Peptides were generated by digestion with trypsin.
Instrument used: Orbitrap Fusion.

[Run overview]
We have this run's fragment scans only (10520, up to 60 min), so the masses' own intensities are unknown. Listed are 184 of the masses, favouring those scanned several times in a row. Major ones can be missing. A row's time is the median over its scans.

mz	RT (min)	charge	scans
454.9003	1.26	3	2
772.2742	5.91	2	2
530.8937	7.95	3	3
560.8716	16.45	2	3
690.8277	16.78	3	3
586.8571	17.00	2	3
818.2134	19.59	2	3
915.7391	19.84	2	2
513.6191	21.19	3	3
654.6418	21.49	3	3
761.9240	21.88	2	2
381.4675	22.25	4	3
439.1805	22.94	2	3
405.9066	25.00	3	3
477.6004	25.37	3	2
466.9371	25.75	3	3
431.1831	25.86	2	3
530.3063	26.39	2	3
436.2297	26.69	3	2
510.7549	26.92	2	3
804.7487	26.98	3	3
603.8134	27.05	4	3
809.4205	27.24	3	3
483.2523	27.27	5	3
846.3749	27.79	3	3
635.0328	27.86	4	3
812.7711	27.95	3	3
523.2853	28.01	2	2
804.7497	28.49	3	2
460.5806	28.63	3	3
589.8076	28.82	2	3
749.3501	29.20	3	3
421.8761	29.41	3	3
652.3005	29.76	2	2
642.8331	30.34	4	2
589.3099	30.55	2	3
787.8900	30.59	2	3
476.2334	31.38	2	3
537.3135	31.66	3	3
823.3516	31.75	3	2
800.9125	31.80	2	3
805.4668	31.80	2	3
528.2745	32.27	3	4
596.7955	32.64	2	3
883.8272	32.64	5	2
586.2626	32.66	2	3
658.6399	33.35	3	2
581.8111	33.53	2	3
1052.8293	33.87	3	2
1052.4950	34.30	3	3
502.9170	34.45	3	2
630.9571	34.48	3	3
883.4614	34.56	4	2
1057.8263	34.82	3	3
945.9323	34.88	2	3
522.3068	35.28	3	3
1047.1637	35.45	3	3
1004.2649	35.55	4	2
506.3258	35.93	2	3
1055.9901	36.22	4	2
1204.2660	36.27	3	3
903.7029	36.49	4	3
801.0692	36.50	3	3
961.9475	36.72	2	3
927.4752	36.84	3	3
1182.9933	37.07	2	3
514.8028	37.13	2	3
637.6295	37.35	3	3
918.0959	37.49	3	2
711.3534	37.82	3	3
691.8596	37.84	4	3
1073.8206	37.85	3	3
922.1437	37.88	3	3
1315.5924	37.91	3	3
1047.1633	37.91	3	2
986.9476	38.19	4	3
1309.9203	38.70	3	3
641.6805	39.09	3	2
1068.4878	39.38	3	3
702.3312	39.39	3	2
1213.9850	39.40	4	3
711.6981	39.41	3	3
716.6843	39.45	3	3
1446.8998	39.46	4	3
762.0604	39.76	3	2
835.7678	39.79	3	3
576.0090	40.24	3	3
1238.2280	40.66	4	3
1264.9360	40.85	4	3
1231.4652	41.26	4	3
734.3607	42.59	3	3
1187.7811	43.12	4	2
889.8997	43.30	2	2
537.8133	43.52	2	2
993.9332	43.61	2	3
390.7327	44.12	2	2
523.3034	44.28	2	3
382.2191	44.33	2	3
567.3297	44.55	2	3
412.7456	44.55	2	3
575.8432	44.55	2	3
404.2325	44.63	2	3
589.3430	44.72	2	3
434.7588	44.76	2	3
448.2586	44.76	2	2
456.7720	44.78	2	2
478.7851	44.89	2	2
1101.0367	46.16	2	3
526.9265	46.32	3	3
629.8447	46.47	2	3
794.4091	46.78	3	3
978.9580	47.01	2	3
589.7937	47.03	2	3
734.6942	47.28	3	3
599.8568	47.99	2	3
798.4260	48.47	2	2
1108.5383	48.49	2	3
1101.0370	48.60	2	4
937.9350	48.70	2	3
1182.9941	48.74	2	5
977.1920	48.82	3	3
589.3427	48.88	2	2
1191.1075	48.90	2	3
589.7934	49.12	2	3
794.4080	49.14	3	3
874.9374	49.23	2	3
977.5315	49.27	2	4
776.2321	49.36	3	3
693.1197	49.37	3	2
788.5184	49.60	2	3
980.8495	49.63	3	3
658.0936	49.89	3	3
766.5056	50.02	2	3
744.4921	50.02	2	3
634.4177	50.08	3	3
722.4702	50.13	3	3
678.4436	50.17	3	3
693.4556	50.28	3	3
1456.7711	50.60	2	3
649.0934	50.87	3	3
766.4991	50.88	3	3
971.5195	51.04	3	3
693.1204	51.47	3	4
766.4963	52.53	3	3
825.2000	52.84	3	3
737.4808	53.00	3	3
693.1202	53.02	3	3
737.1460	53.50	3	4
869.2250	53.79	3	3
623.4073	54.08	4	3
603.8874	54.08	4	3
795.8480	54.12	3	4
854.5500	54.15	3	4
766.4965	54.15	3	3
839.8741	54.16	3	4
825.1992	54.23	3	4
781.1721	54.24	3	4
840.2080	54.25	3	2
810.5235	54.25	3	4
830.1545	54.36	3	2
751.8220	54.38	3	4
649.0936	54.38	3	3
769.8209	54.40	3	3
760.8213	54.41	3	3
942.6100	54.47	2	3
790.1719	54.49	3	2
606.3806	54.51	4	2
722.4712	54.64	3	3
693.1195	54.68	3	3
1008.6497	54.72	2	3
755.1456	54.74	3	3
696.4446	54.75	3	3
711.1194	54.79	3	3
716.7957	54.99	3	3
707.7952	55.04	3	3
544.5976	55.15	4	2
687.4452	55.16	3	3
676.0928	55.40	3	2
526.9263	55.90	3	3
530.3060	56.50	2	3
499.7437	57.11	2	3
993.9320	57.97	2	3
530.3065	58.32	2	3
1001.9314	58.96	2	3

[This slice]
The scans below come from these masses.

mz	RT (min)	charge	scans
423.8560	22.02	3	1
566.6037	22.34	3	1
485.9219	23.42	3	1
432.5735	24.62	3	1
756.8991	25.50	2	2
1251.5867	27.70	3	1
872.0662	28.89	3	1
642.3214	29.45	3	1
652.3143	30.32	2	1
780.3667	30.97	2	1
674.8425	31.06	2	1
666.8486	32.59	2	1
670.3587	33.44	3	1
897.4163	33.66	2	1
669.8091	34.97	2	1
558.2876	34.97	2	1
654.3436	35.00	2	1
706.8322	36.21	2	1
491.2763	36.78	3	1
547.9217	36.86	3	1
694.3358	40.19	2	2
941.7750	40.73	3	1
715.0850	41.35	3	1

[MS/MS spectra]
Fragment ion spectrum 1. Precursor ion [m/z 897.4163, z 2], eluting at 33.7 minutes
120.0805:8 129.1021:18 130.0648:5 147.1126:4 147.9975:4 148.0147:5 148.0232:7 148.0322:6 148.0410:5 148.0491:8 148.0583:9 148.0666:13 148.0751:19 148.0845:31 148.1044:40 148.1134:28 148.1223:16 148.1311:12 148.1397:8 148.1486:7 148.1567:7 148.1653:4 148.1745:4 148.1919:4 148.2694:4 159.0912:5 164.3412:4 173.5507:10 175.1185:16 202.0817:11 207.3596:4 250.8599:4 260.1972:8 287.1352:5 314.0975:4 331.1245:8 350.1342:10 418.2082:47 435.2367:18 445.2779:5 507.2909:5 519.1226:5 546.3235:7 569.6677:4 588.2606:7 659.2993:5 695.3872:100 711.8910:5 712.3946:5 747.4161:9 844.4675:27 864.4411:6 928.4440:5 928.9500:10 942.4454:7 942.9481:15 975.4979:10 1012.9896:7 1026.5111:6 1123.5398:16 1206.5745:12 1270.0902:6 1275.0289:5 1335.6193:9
Interpretation: SNEKEAC(cam)GWWTANIK - 0.90
Marked peaks:
mz,ion
129.10,y1-H2O
147.11,y1
159.09,W immonium
202.08,b2
260.20,y2
314.10,b3-NH3
331.12,b3
445.28,y4
546.32,y5
588.26,b5
659.30,b6
975.50,y8
1206.57,y10
1335.62,y11

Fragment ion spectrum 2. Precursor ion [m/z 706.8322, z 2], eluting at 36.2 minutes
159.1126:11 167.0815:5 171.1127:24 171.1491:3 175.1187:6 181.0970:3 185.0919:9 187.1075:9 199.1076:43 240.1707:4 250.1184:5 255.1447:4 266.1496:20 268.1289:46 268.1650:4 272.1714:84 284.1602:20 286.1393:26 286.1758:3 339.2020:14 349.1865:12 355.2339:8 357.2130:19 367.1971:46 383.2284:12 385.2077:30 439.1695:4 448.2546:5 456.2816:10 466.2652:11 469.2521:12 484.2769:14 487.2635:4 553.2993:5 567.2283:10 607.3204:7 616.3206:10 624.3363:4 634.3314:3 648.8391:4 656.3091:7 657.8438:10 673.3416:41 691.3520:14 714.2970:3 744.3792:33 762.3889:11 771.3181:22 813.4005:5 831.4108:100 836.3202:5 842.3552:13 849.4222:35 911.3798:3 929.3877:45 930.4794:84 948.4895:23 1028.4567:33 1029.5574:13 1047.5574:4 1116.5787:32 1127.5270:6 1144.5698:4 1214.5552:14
Interpretation: TPSVVSAGFGAS(ph)PR - 0.99
Marked peaks:
mz,ion
159.11,int(SV-CO)
167.08,int(PS-H2O)
171.11,a2
175.12,y1
181.10,b2-H2O
185.09,int(PS)
187.11,int(SV)
199.11,b2
255.14,y2-NH3
266.15,int(PSV-H2O)
268.13,b3-H2O
268.17,int(SVV-H2O)
272.17,y2
284.16,int(PSV)
286.14,b3
286.18,int(SVV)
357.21,a4
367.20,b4-H2O
383.23,int(PSVV)
385.21,b4
439.17,y3
456.28,a5
466.27,b5-H2O
469.25,y5-H3PO4
484.28,b5
553.30,b6-H2O
567.23,y5
607.32,y13-H3PO4²⁺
616.32,y6-H3PO4
624.34,b7-H2O
656.31,y13²⁺
657.84,p-H3PO4²⁺
673.34,y7-H3PO4
714.30,y6
744.38,y8-H3PO4
771.32,y7
831.41,y9-H3PO4
842.36,y8
911.38,y9-H2O
929.39,y9
930.48,y10-H3PO4
1028.46,y10
1116.58,y12-H3PO4
1127.53,y11
1214.56,y12

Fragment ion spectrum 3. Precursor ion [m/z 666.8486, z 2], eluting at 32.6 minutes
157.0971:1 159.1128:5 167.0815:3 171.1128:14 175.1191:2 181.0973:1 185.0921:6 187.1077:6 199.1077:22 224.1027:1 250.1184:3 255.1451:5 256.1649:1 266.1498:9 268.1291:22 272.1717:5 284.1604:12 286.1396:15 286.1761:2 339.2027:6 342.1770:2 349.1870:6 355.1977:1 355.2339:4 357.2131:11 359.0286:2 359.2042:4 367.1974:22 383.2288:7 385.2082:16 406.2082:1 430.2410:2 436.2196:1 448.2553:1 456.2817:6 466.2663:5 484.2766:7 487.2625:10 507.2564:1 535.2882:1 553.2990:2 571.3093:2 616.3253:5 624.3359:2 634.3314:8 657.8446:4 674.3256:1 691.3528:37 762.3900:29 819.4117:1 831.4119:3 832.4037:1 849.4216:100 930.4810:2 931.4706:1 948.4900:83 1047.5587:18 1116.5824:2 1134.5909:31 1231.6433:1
Relative to scan 2, the neutral mass is about 79.97 Da lighter. Shared peaks include scan 2's b2, b3, b4, b5, y1 and y2. Moved by the same mass: that scan's y3 to 359.20, y5 to 487.26, y6 to 634.33, y7 to 691.35, y8 to 762.39.
Interpretation: TPSVVSAGFGASPR - 0.99
Marked peaks:
mz,ion
157.10,int(PS-CO)
159.11,int(SV-CO)
167.08,int(PS-H2O)
171.11,a2
175.12,y1
181.10,b2-H2O
185.09,int(PS)
187.11,int(SV)
199.11,b2
255.15,y2-NH3
266.15,int(PSV-H2O)
268.13,b3-H2O
272.17,y2
284.16,int(PSV)
286.14,b3
286.18,int(SVV)
342.18,y3-NH3
357.21,a4
359.20,y3
367.20,b4-H2O
383.23,int(PSVV)
385.21,b4
430.24,y4
456.28,a5
466.27,b5-H2O
484.28,b5
487.26,y5
553.30,b6-H2O
571.31,b6
616.33,y13²⁺
624.34,b7-H2O
634.33,y6
657.84,p-H2O²⁺
674.33,y7-NH3
691.35,y7
762.39,y8
831.41,y9-H2O
849.42,y9
930.48,y10-H2O
931.47,y10-NH3
948.49,y10
1047.56,y11
1116.58,y12-H2O
1134.59,y12
1231.64,y13

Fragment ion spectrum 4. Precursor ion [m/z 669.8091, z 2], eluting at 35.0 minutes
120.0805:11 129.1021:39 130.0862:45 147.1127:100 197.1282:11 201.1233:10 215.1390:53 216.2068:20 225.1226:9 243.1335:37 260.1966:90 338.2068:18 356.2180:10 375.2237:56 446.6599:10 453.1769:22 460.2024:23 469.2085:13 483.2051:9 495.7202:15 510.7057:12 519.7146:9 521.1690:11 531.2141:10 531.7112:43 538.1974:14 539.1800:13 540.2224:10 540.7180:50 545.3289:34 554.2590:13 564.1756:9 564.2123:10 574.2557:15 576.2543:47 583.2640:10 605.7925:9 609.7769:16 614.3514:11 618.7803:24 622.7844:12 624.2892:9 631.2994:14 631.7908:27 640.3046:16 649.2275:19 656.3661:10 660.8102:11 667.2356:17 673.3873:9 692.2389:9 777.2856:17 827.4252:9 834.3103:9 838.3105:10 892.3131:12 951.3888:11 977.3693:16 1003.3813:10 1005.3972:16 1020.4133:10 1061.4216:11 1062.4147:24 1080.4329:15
Interpretation: ELLEQQGIDIK, carrying an iron(III) ion in place of three protons (+52.911 Da) at an undetermined site - 0.90
Marked peaks:
mz,ion
129.10,y1-H2O
130.09,y1-NH3
147.11,y1
215.14,a2
225.12,b2-H2O
243.13,b2
260.20,y2
338.21,b3-H2O
356.22,b3
375.22,y3
545.33,y5
656.37,y6-NH3
660.81,p-H2O²⁺
673.39,y6

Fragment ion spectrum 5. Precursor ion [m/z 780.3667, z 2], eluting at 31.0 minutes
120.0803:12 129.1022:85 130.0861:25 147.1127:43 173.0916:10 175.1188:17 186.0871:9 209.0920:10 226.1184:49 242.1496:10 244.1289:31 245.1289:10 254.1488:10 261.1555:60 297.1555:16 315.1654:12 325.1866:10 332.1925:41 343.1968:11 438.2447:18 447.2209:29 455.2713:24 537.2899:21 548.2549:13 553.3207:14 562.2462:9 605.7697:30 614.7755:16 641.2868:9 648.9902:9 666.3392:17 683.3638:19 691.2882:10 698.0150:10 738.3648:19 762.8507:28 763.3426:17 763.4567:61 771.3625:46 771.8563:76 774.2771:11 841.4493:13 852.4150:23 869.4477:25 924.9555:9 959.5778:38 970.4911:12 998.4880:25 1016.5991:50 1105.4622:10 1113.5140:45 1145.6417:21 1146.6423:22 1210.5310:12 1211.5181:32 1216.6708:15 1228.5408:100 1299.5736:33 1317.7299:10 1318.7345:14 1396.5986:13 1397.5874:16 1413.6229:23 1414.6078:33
Interpretation: QGIRPMWEDDANK - 0.99
Marked peaks:
mz,ion
129.10,y1-H2O
130.09,y1-NH3
147.11,y1
186.09,b2
244.13,y2-NH3
261.16,y2
315.17,y3-NH3
332.19,y3
438.24,b4-NH3
447.22,y4
455.27,b4
548.25,b9-H2O²⁺
562.25,y5
605.77,b10-H2O²⁺
614.78,b10²⁺
641.29,b11-H2O²⁺
666.34,b6-NH3
683.36,b6
691.29,y6
771.36,p-H2O²⁺
771.86,p-NH3²⁺
774.28,int(PMWEDD)
841.45,a7
852.42,b7-NH3
869.45,b7
970.49,a8
998.49,b8
1105.46,y9
1113.51,b9
1210.53,b10-H2O
1211.52,b10-NH3
1228.54,b10
1299.57,b11
1396.60,b12-NH3
1413.62,b12

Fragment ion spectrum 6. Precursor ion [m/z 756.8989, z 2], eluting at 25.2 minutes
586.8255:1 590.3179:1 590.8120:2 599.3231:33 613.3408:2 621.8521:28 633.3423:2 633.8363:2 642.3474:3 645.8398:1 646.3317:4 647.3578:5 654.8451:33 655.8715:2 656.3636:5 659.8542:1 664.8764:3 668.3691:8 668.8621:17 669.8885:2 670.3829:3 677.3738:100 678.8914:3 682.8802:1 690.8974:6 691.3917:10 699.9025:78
Interpretation: unassigned

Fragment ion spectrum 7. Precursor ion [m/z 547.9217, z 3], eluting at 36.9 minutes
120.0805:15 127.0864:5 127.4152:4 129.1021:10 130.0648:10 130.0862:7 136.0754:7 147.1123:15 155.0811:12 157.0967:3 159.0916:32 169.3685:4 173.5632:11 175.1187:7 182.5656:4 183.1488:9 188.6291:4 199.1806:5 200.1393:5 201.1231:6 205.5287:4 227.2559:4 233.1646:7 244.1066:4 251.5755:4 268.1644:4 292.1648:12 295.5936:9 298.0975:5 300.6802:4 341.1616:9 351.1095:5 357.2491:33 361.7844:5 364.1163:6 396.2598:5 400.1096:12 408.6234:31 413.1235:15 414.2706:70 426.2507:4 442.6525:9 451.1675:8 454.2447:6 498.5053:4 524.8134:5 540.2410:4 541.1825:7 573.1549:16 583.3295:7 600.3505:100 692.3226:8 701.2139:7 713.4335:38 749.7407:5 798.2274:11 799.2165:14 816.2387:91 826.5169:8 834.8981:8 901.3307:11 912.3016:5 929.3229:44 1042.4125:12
Interpretation: C(cam)DHC(cam)QDLLWGPLK - 0.99
Marked peaks:
mz,ion
127.09,int(GP-CO)
129.10,y1-H2O
130.09,y1-NH3
147.11,y1
155.08,int(GP)
159.09,W immonium
244.11,int(WG)
268.16,int(GPL)
292.16,y5-NH3²⁺
298.10,int(HC(cam))
300.68,y5²⁺
341.16,int(WGP)
351.11,b5²⁺
357.25,y3
396.26,y4-H2O
400.11,b6-NH3²⁺
408.62,b6²⁺
413.12,b3
414.27,y4
454.24,int(LWGP)
541.18,int(DHC(cam)Q)
573.15,b4
600.35,y5
701.21,b5
713.43,y6
798.23,b6-H2O
799.22,b6-NH3
816.24,b6
826.52,y7
901.33,a7
912.30,b7-NH3
929.32,b7
1042.41,b8

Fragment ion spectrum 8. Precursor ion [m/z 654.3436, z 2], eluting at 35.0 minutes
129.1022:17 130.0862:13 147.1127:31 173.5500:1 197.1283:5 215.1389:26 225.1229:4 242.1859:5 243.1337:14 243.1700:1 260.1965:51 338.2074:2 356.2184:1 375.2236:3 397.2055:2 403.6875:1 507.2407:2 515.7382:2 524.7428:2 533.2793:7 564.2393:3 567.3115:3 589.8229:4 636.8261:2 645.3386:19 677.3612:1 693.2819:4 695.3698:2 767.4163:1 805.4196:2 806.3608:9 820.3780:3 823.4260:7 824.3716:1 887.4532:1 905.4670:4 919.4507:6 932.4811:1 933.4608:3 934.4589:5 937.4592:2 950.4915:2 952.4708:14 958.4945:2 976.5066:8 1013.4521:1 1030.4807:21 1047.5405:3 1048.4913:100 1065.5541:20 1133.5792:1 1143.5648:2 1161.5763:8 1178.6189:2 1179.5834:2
Interpretation: unknown

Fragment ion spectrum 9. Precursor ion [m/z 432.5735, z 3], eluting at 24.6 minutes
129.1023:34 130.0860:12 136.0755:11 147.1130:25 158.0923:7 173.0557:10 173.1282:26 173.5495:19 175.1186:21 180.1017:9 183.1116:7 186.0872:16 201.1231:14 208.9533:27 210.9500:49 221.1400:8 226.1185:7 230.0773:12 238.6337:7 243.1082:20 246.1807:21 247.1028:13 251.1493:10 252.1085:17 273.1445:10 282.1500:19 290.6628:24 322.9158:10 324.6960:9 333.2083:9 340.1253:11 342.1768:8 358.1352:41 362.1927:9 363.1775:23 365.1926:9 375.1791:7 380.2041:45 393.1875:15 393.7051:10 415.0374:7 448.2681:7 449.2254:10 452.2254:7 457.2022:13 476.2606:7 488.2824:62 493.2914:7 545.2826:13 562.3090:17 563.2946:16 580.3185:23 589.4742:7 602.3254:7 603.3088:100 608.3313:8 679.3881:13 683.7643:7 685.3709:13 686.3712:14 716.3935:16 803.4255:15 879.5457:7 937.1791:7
Interpretation: KNHLSIDGGQVK - 0.99
Marked peaks:
mz,ion
129.10,y1-H2O
130.09,y1-NH3
147.11,y1
158.09,int(GQ-CO)
173.06,int(DG)
173.13,int(LS-CO)
183.11,int(LS-H2O)
186.09,int(GQ)
201.12,int(LS)
226.12,b2-NH3
230.08,int(DGG)
238.63,b4-NH3²⁺
243.11,int(GGQ)
246.18,y2
251.15,int(HL)
252.11,int(NH)
282.15,b5-NH3²⁺
290.66,b5²⁺
342.18,int(GGQV)
358.14,int(DGGQ)
362.19,b3-H2O
363.18,b3-NH3
365.19,int(NHL)
380.20,b3
393.71,y8-NH3²⁺
452.23,int(NHLS)
476.26,b4-NH3
488.28,y5
493.29,b4
562.31,b5-H2O
563.29,b5-NH3
580.32,b5
603.31,y6
716.39,y7
803.43,y8

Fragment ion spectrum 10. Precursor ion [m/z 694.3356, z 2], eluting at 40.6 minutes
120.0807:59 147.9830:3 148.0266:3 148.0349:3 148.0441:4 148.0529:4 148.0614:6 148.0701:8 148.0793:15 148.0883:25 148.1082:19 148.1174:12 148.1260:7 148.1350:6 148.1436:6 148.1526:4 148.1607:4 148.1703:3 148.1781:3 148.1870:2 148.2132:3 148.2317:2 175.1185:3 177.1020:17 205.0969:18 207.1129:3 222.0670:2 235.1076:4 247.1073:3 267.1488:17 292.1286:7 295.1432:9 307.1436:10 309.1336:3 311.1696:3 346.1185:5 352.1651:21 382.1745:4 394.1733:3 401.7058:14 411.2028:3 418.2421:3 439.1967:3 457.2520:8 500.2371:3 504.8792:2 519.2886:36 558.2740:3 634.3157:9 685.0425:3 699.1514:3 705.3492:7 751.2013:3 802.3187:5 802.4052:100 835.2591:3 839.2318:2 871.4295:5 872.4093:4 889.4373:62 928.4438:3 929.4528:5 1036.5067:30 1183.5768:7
Interpretation: GFFFSPADTGVSR - 0.99
Marked peaks:
mz,ion
120.08,F immonium
175.12,y1
177.10,a2
205.10,b2
207.11,int(FS-CO)
235.11,int(FS)
267.15,int(FF-CO)
295.14,int(FF)
352.17,b3
382.17,int(FFS)
401.71,y8²⁺
418.24,y4
519.29,y5
634.32,y6
705.35,y7
802.41,y8
871.43,y9-H2O
872.41,y9-NH3
889.44,y9
1036.51,y10
1183.58,y11

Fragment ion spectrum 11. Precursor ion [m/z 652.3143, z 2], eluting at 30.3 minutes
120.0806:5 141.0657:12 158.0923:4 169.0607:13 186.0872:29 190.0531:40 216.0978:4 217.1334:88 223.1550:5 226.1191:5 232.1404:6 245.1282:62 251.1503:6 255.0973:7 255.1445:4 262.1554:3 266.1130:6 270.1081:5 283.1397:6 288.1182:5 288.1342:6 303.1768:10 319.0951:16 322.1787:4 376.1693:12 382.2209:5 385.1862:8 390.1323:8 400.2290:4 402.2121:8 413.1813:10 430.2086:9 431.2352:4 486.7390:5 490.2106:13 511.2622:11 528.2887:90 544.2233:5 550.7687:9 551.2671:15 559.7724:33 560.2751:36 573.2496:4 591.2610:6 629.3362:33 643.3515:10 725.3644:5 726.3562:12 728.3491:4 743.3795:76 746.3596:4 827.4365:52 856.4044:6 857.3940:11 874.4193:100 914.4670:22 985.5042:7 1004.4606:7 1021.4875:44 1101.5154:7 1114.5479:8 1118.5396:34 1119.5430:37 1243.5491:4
Interpretation: ANPFMNTPQRQ - 0.99
Marked peaks:
mz,ion
120.08,F immonium
158.09,a2
169.06,b2-NH3
186.09,b2
216.10,int(NT)
217.13,int(PF-CO)
226.12,int(PQ)
245.13,int(PF)
255.14,a3
266.11,b3-NH3
283.14,b3
303.18,y2
376.17,int(PFM)
382.22,int(PQR)
402.21,a4
413.18,b4-NH3
430.21,b4
431.24,y3
490.21,int(NPFM)
511.26,y4-NH3
528.29,y4
544.22,b5-NH3
550.77,y9-H2O²⁺
559.77,y9²⁺
560.28,y9²⁺ isotope
591.26,int(PFMNT)
629.34,y5
725.36,y6-H2O
726.36,y6-NH3
743.38,y6
856.40,y7-H2O
857.39,y7-NH3
874.42,y7
1004.46,y8-NH3
1021.49,y8
1101.52,y9-NH3
1118.54,y9
1119.54,y9 isotope

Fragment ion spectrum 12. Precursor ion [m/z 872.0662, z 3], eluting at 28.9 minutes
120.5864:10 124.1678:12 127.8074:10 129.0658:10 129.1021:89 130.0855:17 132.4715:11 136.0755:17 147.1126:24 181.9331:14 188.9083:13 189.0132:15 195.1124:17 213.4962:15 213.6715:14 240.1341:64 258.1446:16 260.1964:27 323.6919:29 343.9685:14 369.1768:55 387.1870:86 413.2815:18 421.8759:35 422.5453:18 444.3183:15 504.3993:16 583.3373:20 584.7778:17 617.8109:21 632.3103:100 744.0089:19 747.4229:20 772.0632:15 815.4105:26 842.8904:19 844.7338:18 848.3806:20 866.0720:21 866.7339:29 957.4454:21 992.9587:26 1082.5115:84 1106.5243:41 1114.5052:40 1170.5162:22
Interpretation: EKEPM(ox)ANTQDYGKDEDSSEALLK - 0.90
Marked peaks:
mz,ion
129.10,y1-H2O
130.09,y1-NH3
136.08,Y immonium
147.11,y1
240.13,b2-H2O
258.14,b2
260.20,y2
369.18,b3-H2O
387.19,b3
444.32,y4
617.81,y11²⁺
747.42,y7
1082.51,y20-CH4SO²⁺
1106.52,y10
1114.51,y20²⁺
1170.52,y21-NH3²⁺

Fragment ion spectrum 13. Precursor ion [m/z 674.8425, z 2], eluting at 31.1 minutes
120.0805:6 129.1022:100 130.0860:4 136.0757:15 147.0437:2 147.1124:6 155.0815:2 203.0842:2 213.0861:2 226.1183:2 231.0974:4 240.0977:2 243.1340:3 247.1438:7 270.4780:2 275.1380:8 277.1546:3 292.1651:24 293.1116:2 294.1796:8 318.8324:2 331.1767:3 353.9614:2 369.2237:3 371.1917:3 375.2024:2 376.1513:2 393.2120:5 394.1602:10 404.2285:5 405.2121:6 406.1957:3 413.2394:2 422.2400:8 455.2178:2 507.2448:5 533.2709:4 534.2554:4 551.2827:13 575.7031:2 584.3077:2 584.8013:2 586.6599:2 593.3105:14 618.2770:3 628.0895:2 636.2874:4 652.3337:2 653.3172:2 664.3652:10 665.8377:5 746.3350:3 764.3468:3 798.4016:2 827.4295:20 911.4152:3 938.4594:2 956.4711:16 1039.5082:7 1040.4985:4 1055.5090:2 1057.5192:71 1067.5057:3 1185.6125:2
Interpretation: YKTQ(deam)YLEQFK - 0.99
Marked peaks:
mz,ion
120.08,F immonium
129.10,y1-H2O
130.09,y1-NH3
136.08,Y immonium
147.11,y1
213.09,int(TQ(deam)-H2O)
231.10,int(TQ(deam))
243.13,int(LE)
275.14,b2-NH3
277.15,y2-NH3
292.17,b2
293.11,int(Q(deam)Y)
294.18,y2
371.19,int(LEQ)
375.20,b3-H2O
376.15,int(TQ(deam)Y-H2O)
393.21,b3
394.16,int(TQ(deam)Y)
404.23,y3-H2O
405.21,y3-NH3
406.20,int(Q(deam)YL)
422.24,y3
455.22,b7-H2O²⁺
507.24,int(TQ(deam)YL)
533.27,y4-H2O
534.26,y4-NH3
551.28,y4
584.31,y9-H2O²⁺
584.80,y9-NH3²⁺
593.31,y9²⁺
664.37,y5
665.84,p-H2O²⁺
798.40,b6
827.43,y6
938.46,y7-H2O
956.47,y7
1039.51,y8-H2O
1040.50,y8-NH3
1055.51,b8
1057.52,y8
1185.61,y9

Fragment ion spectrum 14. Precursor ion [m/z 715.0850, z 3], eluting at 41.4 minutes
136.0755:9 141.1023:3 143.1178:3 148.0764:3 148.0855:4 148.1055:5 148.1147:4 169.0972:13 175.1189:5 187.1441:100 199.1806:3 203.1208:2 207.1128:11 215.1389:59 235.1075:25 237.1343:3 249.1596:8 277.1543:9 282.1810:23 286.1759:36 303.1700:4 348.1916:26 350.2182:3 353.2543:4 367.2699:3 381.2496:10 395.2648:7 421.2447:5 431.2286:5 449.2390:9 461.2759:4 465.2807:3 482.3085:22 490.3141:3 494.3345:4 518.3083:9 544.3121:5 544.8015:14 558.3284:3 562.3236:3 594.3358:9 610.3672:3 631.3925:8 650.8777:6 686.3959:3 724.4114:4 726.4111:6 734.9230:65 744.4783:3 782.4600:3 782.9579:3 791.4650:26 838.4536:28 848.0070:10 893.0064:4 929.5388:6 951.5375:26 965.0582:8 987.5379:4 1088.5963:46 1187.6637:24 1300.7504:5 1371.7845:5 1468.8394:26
Interpretation: TLAYILPAIVHINNQPPIR - 0.99
Marked peaks:
mz,ion
136.08,Y immonium
141.10,int(PA-CO)
169.10,int(PA)
175.12,y1
187.14,a2
207.11,int(AY-CO)
215.14,b2
235.11,int(AY)
237.13,int(VH)
249.16,int(YI-CO)
277.15,int(YI)
282.18,int(LPA)
286.18,b3
348.19,int(LAY)
350.22,int(IVH)
381.25,int(PAIV)
395.26,int(ILPA)
421.24,a4
431.23,b4-H2O
449.24,b4
461.28,int(LAYI)
465.28,y4-NH3
482.31,y4
518.31,int(PAIVH)
544.31,b5-H2O
544.80,y9²⁺
562.32,b5
594.34,y10²⁺
610.37,y5
631.39,int(PAIVHI)
650.88,y11²⁺
686.40,y12²⁺
724.41,y6
726.41,y13-NH3²⁺
734.92,y13²⁺
782.96,y14-NH3²⁺
791.47,y14²⁺
838.45,y7
848.01,y15²⁺
929.54,y16²⁺
951.54,y8
965.06,y17²⁺
1088.60,y9
1187.66,y10
1300.75,y11
1371.78,y12
1468.84,y13

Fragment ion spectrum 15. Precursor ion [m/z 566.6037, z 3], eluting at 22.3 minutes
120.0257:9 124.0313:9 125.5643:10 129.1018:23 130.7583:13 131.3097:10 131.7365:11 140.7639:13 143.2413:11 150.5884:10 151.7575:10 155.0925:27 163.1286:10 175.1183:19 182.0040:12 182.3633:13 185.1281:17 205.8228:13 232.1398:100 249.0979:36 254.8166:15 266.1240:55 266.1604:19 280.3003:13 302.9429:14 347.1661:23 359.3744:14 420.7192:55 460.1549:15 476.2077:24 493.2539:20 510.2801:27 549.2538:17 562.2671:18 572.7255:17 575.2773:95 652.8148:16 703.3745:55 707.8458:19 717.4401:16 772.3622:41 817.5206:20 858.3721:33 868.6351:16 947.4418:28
Interpretation: HQQVYSDHKVEDGR - 0.99
Marked peaks:
mz,ion
175.12,y1
232.14,y2
249.10,b2-NH3
266.12,b2
266.16,int(HK)
347.17,y3
420.72,y7²⁺
476.21,y4
493.25,b4
562.27,b9²⁺
575.28,y5
652.81,y11²⁺
703.37,y6
772.36,y13-NH3²⁺
858.37,b7

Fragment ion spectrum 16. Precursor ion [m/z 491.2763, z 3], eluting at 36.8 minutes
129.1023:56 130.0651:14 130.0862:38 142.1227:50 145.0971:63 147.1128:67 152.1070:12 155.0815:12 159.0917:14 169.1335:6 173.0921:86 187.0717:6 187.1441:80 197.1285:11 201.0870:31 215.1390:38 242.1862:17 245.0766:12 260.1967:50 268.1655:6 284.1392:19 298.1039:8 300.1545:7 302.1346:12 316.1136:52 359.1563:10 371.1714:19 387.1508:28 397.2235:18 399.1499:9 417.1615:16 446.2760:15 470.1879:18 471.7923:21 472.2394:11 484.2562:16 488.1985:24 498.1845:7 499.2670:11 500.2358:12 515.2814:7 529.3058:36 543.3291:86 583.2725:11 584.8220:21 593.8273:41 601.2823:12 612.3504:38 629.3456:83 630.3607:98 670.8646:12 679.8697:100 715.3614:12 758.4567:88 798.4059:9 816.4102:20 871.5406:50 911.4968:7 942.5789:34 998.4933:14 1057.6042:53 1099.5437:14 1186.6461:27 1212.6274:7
Interpretation: ITAEDALKSPWLK - 0.99
Marked peaks:
mz,ion
129.10,y1-H2O
130.09,y1-NH3
145.10,int(TA-CO)
147.11,y1
155.08,int(TA-H2O)
159.09,W immonium
173.09,int(TA)
187.07,int(DA)
187.14,a2
197.13,b2-H2O
201.09,int(AE)
215.14,b2
242.19,y2-H2O
245.08,int(ED)
260.20,y2
268.17,b3-H2O
284.14,int(PW)
298.10,int(AED-H2O)
300.15,int(DAL)
302.13,int(TAE)
316.11,int(AED)
371.17,int(SPW)
387.15,int(AEDA)
397.22,int(PWL)
417.16,int(TAED)
446.28,y3
471.79,y8²⁺
484.26,int(SPWL)
499.27,int(KSPW)
529.31,y9²⁺
543.33,y4
583.27,b6-H2O
584.82,y10-H2O²⁺
593.83,y10²⁺
601.28,b6
612.35,y5-H2O
629.35,y11²⁺
630.36,y5
670.86,y12-H2O²⁺
679.87,y12²⁺
758.46,y6
871.54,y7
942.58,y8
1057.60,y9
1186.65,y10
1212.63,b11

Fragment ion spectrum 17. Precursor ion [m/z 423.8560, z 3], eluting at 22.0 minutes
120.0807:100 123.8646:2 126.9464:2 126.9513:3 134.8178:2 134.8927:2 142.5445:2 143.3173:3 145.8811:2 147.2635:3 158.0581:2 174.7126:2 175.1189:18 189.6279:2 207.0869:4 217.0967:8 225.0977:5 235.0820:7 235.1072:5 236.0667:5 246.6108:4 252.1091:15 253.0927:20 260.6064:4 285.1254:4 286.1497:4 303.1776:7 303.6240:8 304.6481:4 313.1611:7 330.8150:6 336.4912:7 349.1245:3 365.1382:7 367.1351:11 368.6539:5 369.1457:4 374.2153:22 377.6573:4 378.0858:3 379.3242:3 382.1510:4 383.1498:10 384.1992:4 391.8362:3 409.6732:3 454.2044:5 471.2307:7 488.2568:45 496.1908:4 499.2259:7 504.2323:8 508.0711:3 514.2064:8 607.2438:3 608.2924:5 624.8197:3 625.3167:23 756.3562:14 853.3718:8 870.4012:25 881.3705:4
Interpretation: FDHNMHNAQR - 0.99
Marked peaks:
mz,ion
120.08,F immonium
175.12,y1
225.10,int(DH-CO)
235.11,a2
252.11,int(HN)
253.09,int(DH)
286.15,y2-NH3
303.18,y2
304.65,y5-NH3²⁺
313.16,y5²⁺
336.49,y8³⁺
367.14,int(DHN)
374.22,y3
382.15,b3-H2O
383.15,int(HNM)
471.23,y4-NH3
488.26,y4
496.19,b4-H2O
504.23,y8²⁺
514.21,b4
608.29,y5-NH3
625.32,y5
756.36,y6
853.37,y7-NH3
870.40,y7

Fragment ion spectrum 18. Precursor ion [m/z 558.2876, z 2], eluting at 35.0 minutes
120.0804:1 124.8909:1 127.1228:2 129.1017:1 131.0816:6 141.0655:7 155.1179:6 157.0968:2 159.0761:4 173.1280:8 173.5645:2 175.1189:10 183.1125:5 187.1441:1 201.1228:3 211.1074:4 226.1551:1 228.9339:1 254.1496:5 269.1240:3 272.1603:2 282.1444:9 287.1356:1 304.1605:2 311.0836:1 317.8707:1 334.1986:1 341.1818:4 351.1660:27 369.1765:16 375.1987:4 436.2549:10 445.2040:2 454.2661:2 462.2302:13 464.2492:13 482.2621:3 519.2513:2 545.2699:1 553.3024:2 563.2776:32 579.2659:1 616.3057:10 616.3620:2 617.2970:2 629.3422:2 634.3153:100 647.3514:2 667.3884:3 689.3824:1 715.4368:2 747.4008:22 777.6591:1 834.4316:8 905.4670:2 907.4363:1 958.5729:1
Interpretation: (pyro)-QVASIATSAER - 0.99
Marked peaks:
mz,ion
131.08,int(AS-CO)
141.07,int(AS-H2O)
159.08,int(AS)
173.13,int(SI-CO)
175.12,y1
183.11,a2
201.12,int(SI)
211.11,b2
254.15,a3
272.16,int(ASI)
282.14,b3
287.14,y2-NH3
304.16,y2
341.18,a4
351.17,b4-H2O
369.18,b4
375.20,y3
445.20,y4-NH3
454.27,a5
462.23,y4
464.25,b5-H2O
482.26,b5
545.27,y5-H2O
553.30,b6
563.28,y5
616.31,y6-H2O
634.32,y6
747.40,y7
834.43,y8
905.47,y9

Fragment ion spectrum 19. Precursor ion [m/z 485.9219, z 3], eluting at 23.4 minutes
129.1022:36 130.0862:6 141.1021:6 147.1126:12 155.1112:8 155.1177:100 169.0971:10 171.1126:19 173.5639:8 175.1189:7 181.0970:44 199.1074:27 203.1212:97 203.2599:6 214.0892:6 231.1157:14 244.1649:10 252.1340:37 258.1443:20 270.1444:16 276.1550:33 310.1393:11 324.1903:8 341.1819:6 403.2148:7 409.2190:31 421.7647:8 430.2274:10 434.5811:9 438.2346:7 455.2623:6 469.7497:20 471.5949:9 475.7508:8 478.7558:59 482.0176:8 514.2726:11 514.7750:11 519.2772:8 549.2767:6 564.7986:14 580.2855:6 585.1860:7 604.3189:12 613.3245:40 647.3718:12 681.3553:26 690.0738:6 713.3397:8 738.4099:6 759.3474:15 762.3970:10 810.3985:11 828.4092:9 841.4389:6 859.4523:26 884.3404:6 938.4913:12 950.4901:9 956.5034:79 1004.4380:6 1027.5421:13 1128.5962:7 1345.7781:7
Interpretation: VMPTAPPDKKDEK - 0.99
Marked peaks:
mz,ion
129.10,y1-H2O
130.09,y1-NH3
141.10,int(AP-CO)
147.11,y1
169.10,int(AP)
171.11,int(PT-CO)
181.10,int(PT-H2O)
199.11,int(PT)
203.12,a2
231.12,b2
252.13,int(PTA-H2O)
258.14,y2-H2O
270.14,int(PTA)
276.16,y2
310.14,int(PPD)
324.19,y5²⁺
341.18,int(PDK)
409.22,y11³⁺
430.23,y7²⁺
438.23,int(PPDK)
469.75,y8-H2O²⁺
478.76,y8²⁺
514.27,y9²⁺
514.78,y9²⁺ isotope
519.28,y4
564.80,y10²⁺
604.32,y11-H2O²⁺
613.32,y11²⁺
647.37,y5
681.36,int(PPDKKD)
762.40,y6
841.44,y7-H2O
859.45,y7
938.49,y8-H2O
956.50,y8
1027.54,y9
1128.60,y10

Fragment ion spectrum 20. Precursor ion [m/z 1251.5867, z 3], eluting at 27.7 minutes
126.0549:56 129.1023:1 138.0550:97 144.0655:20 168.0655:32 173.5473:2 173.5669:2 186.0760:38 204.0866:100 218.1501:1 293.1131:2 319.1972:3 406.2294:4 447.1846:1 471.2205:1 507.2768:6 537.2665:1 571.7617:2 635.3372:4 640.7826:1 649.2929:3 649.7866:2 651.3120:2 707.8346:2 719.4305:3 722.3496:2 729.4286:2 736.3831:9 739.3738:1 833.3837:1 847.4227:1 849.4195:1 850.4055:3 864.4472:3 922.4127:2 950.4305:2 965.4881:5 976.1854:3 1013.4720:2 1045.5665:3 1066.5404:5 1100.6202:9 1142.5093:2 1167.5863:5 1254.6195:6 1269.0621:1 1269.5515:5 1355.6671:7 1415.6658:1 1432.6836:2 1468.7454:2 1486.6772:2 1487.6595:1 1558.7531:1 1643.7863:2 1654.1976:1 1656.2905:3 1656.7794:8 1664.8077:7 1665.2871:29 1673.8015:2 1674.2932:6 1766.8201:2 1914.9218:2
Interpretation: QPAKENAQYESSVASSNSLTSTTTQTQTSTAK plus O-linked sugar of composition HexNAc2 (+406.159 Da), site not determined - 0.90
Marked peaks:
mz,ion
129.10,y1-H2O
138.06,HexNAc fragment oxonium
144.07,HexNAc fragment oxonium
168.07,HexNAc-2H2O oxonium
186.08,HexNAc-H2O oxonium
204.09,HexNAc oxonium
218.15,y2
293.11,int(YE)
319.20,y3
406.23,y4
507.28,y5
537.27,b5-NH3
571.76,b10-NH3²⁺
635.34,y6
651.31,b6-NH3
707.83,b13-H2O²⁺
722.35,b7-NH3
736.38,y7
739.37,b7
847.42,y8-NH3
849.42,b8-H2O
850.41,b8-NH3
864.45,y8
965.49,y9
1013.47,b9-NH3
1066.54,y10
1142.51,b10-NH3
1167.59,y11
1254.62,y12
1355.67,y13
1432.68,b13
1468.75,y14
1486.68,b14-NH3
1673.80,Y0²⁺
1674.29,Y0²⁺ isotope
1914.92,y19

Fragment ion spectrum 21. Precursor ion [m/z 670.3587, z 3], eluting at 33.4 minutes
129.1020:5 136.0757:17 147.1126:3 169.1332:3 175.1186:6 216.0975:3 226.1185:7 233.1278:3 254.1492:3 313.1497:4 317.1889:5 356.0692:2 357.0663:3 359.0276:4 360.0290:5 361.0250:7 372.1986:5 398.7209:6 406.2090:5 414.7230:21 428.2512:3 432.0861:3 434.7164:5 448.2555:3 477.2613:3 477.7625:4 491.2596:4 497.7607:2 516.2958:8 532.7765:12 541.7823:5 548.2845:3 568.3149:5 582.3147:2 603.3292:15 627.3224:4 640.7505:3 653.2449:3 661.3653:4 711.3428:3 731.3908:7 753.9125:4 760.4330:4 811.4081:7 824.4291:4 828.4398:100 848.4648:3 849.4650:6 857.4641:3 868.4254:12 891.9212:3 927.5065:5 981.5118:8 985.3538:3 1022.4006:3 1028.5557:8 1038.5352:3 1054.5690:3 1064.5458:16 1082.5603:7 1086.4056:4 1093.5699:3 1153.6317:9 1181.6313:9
Interpretation: SQRPTGPSGLTVPQSPMLR - 0.99
Marked peaks:
mz,ion
175.12,y1
216.10,b2
226.12,int(PQ)
313.15,int(PQS)
372.20,b3
406.21,b8²⁺
414.72,y7²⁺
434.72,b9²⁺
491.26,b10²⁺
516.30,y4
532.78,b11-H2O²⁺
541.78,b11²⁺
582.31,b12-H2O²⁺
603.33,y5
627.32,b6
731.39,y6
811.41,b8
828.44,y7
868.43,b9
927.51,y8
981.51,b10
1028.56,y9
1054.57,a11
1064.55,b11-H2O
1082.56,b11
1153.63,a12
1181.63,b12

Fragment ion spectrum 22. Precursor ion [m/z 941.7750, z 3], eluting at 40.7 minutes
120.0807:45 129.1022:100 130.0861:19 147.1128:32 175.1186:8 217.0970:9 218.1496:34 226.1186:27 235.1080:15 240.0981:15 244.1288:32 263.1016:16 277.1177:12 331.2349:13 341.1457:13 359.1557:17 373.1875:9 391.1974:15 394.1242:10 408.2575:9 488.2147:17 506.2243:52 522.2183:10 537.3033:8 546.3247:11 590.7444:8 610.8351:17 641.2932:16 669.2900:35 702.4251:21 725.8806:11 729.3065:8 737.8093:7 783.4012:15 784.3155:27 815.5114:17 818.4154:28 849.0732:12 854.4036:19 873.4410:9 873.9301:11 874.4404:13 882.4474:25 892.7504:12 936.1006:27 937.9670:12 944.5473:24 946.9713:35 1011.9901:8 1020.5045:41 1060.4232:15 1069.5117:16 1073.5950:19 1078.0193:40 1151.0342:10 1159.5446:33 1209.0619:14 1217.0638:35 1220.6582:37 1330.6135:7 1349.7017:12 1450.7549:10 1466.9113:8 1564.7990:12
Interpretation: FDKDYDFEQANTEFEELRSQLAK - 0.99
Marked peaks:
mz,ion
120.08,F immonium
129.10,y1-H2O
130.09,y1-NH3
147.11,y1
218.15,y2
235.11,a2
244.13,int(DK)
263.10,b2
277.12,int(FE)
331.23,y3
359.16,int(DKD)
373.19,b3-H2O
391.20,b3
394.12,int(DYD)
408.26,y7²⁺
488.21,b4-H2O
506.22,b4
522.22,int(DKDY)
537.30,y9²⁺
546.32,y5
610.84,y10²⁺
641.29,a5
669.29,b5
702.43,y6
725.88,y12²⁺
737.81,b12²⁺
784.32,b6
815.51,y7
818.42,y14²⁺
854.40,y21³⁺
873.44,y15-H2O²⁺
873.93,y15-NH3²⁺
882.45,y15²⁺
892.75,y22³⁺
936.10,p-NH3³⁺
937.97,y16-H2O²⁺
944.55,y8
946.97,y16²⁺
1011.99,y17-NH3²⁺
1020.50,y17²⁺
1060.42,b8
1069.51,y18-NH3²⁺
1073.60,y9
1078.02,y18²⁺
1151.03,y19-NH3²⁺
1159.54,y19²⁺
1217.06,y20²⁺
1220.66,y10
1349.70,y11
1450.75,y12
1564.80,y13

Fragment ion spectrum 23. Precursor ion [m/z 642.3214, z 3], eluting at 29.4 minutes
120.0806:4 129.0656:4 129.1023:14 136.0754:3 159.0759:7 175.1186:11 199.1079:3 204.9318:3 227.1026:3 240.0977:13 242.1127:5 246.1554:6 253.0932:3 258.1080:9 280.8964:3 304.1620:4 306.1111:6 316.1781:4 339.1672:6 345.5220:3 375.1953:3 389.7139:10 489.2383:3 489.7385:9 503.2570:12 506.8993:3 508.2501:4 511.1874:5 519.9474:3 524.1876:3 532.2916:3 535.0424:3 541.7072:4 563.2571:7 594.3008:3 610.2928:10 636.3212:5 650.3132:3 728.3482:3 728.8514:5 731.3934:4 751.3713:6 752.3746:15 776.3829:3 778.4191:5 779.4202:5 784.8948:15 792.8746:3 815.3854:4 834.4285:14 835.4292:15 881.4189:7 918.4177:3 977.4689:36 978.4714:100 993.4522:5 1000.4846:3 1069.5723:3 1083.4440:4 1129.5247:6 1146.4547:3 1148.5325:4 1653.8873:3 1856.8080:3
Interpretation: EQVLNRYEDFKQEAR - 0.99
Marked peaks:
mz,ion
120.08,F immonium
136.08,Y immonium
175.12,y1
240.10,b2-H2O
246.16,y2
258.11,b2
316.18,y5²⁺
339.17,b3-H2O
375.20,y3
389.71,y6²⁺
503.26,y4
508.25,b8-NH3²⁺
563.26,int(NRYE)
636.32,p-H2O³⁺
728.35,y11²⁺
728.85,y11²⁺ isotope
776.38,y12-NH3²⁺
778.42,y6
784.89,y12²⁺
834.43,y13²⁺
1129.52,b9-H2O

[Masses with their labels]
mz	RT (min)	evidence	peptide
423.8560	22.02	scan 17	FDHNMHNAQR
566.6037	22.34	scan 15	HQQVYSDHKVEDGR
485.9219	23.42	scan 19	VMPTAPPDKKDEK
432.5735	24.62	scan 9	KNHLSIDGGQVK
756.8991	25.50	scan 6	no label
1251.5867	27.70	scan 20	QPAKENAQYESSVASSNSLTSTTTQTQTSTAK + O-linked sugar of composition HexNAc2 (+406.159 Da) (site open)
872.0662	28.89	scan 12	EKEPM(ox)ANTQDYGKDEDSSEALLK
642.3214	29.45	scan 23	EQVLNRYEDFKQEAR
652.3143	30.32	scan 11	ANPFMNTPQRQ
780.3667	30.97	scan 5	QGIRPMWEDDANK
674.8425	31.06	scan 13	YKTQ(deam)YLEQFK
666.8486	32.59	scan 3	TPSVVSAGFGASPR
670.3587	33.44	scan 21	SQRPTGPSGLTVPQSPMLR
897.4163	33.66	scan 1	SNEKEAC(cam)GWWTANIK
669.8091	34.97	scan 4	ELLEQQGIDIK, carrying an iron(III) ion in place of three protons (+52.911 Da) at an undetermined site
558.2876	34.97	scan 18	(pyro)-QVASIATSAER
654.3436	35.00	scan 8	no label
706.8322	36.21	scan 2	TPSVVSAGFGAS(ph)PR
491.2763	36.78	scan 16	ITAEDALKSPWLK
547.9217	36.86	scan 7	C(cam)DHC(cam)QDLLWGPLK
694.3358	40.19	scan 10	GFFFSPADTGVSR
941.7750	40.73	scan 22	FDKDYDFEQANTEFEELRSQLAK
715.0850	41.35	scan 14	TLAYILPAIVHINNQPPIR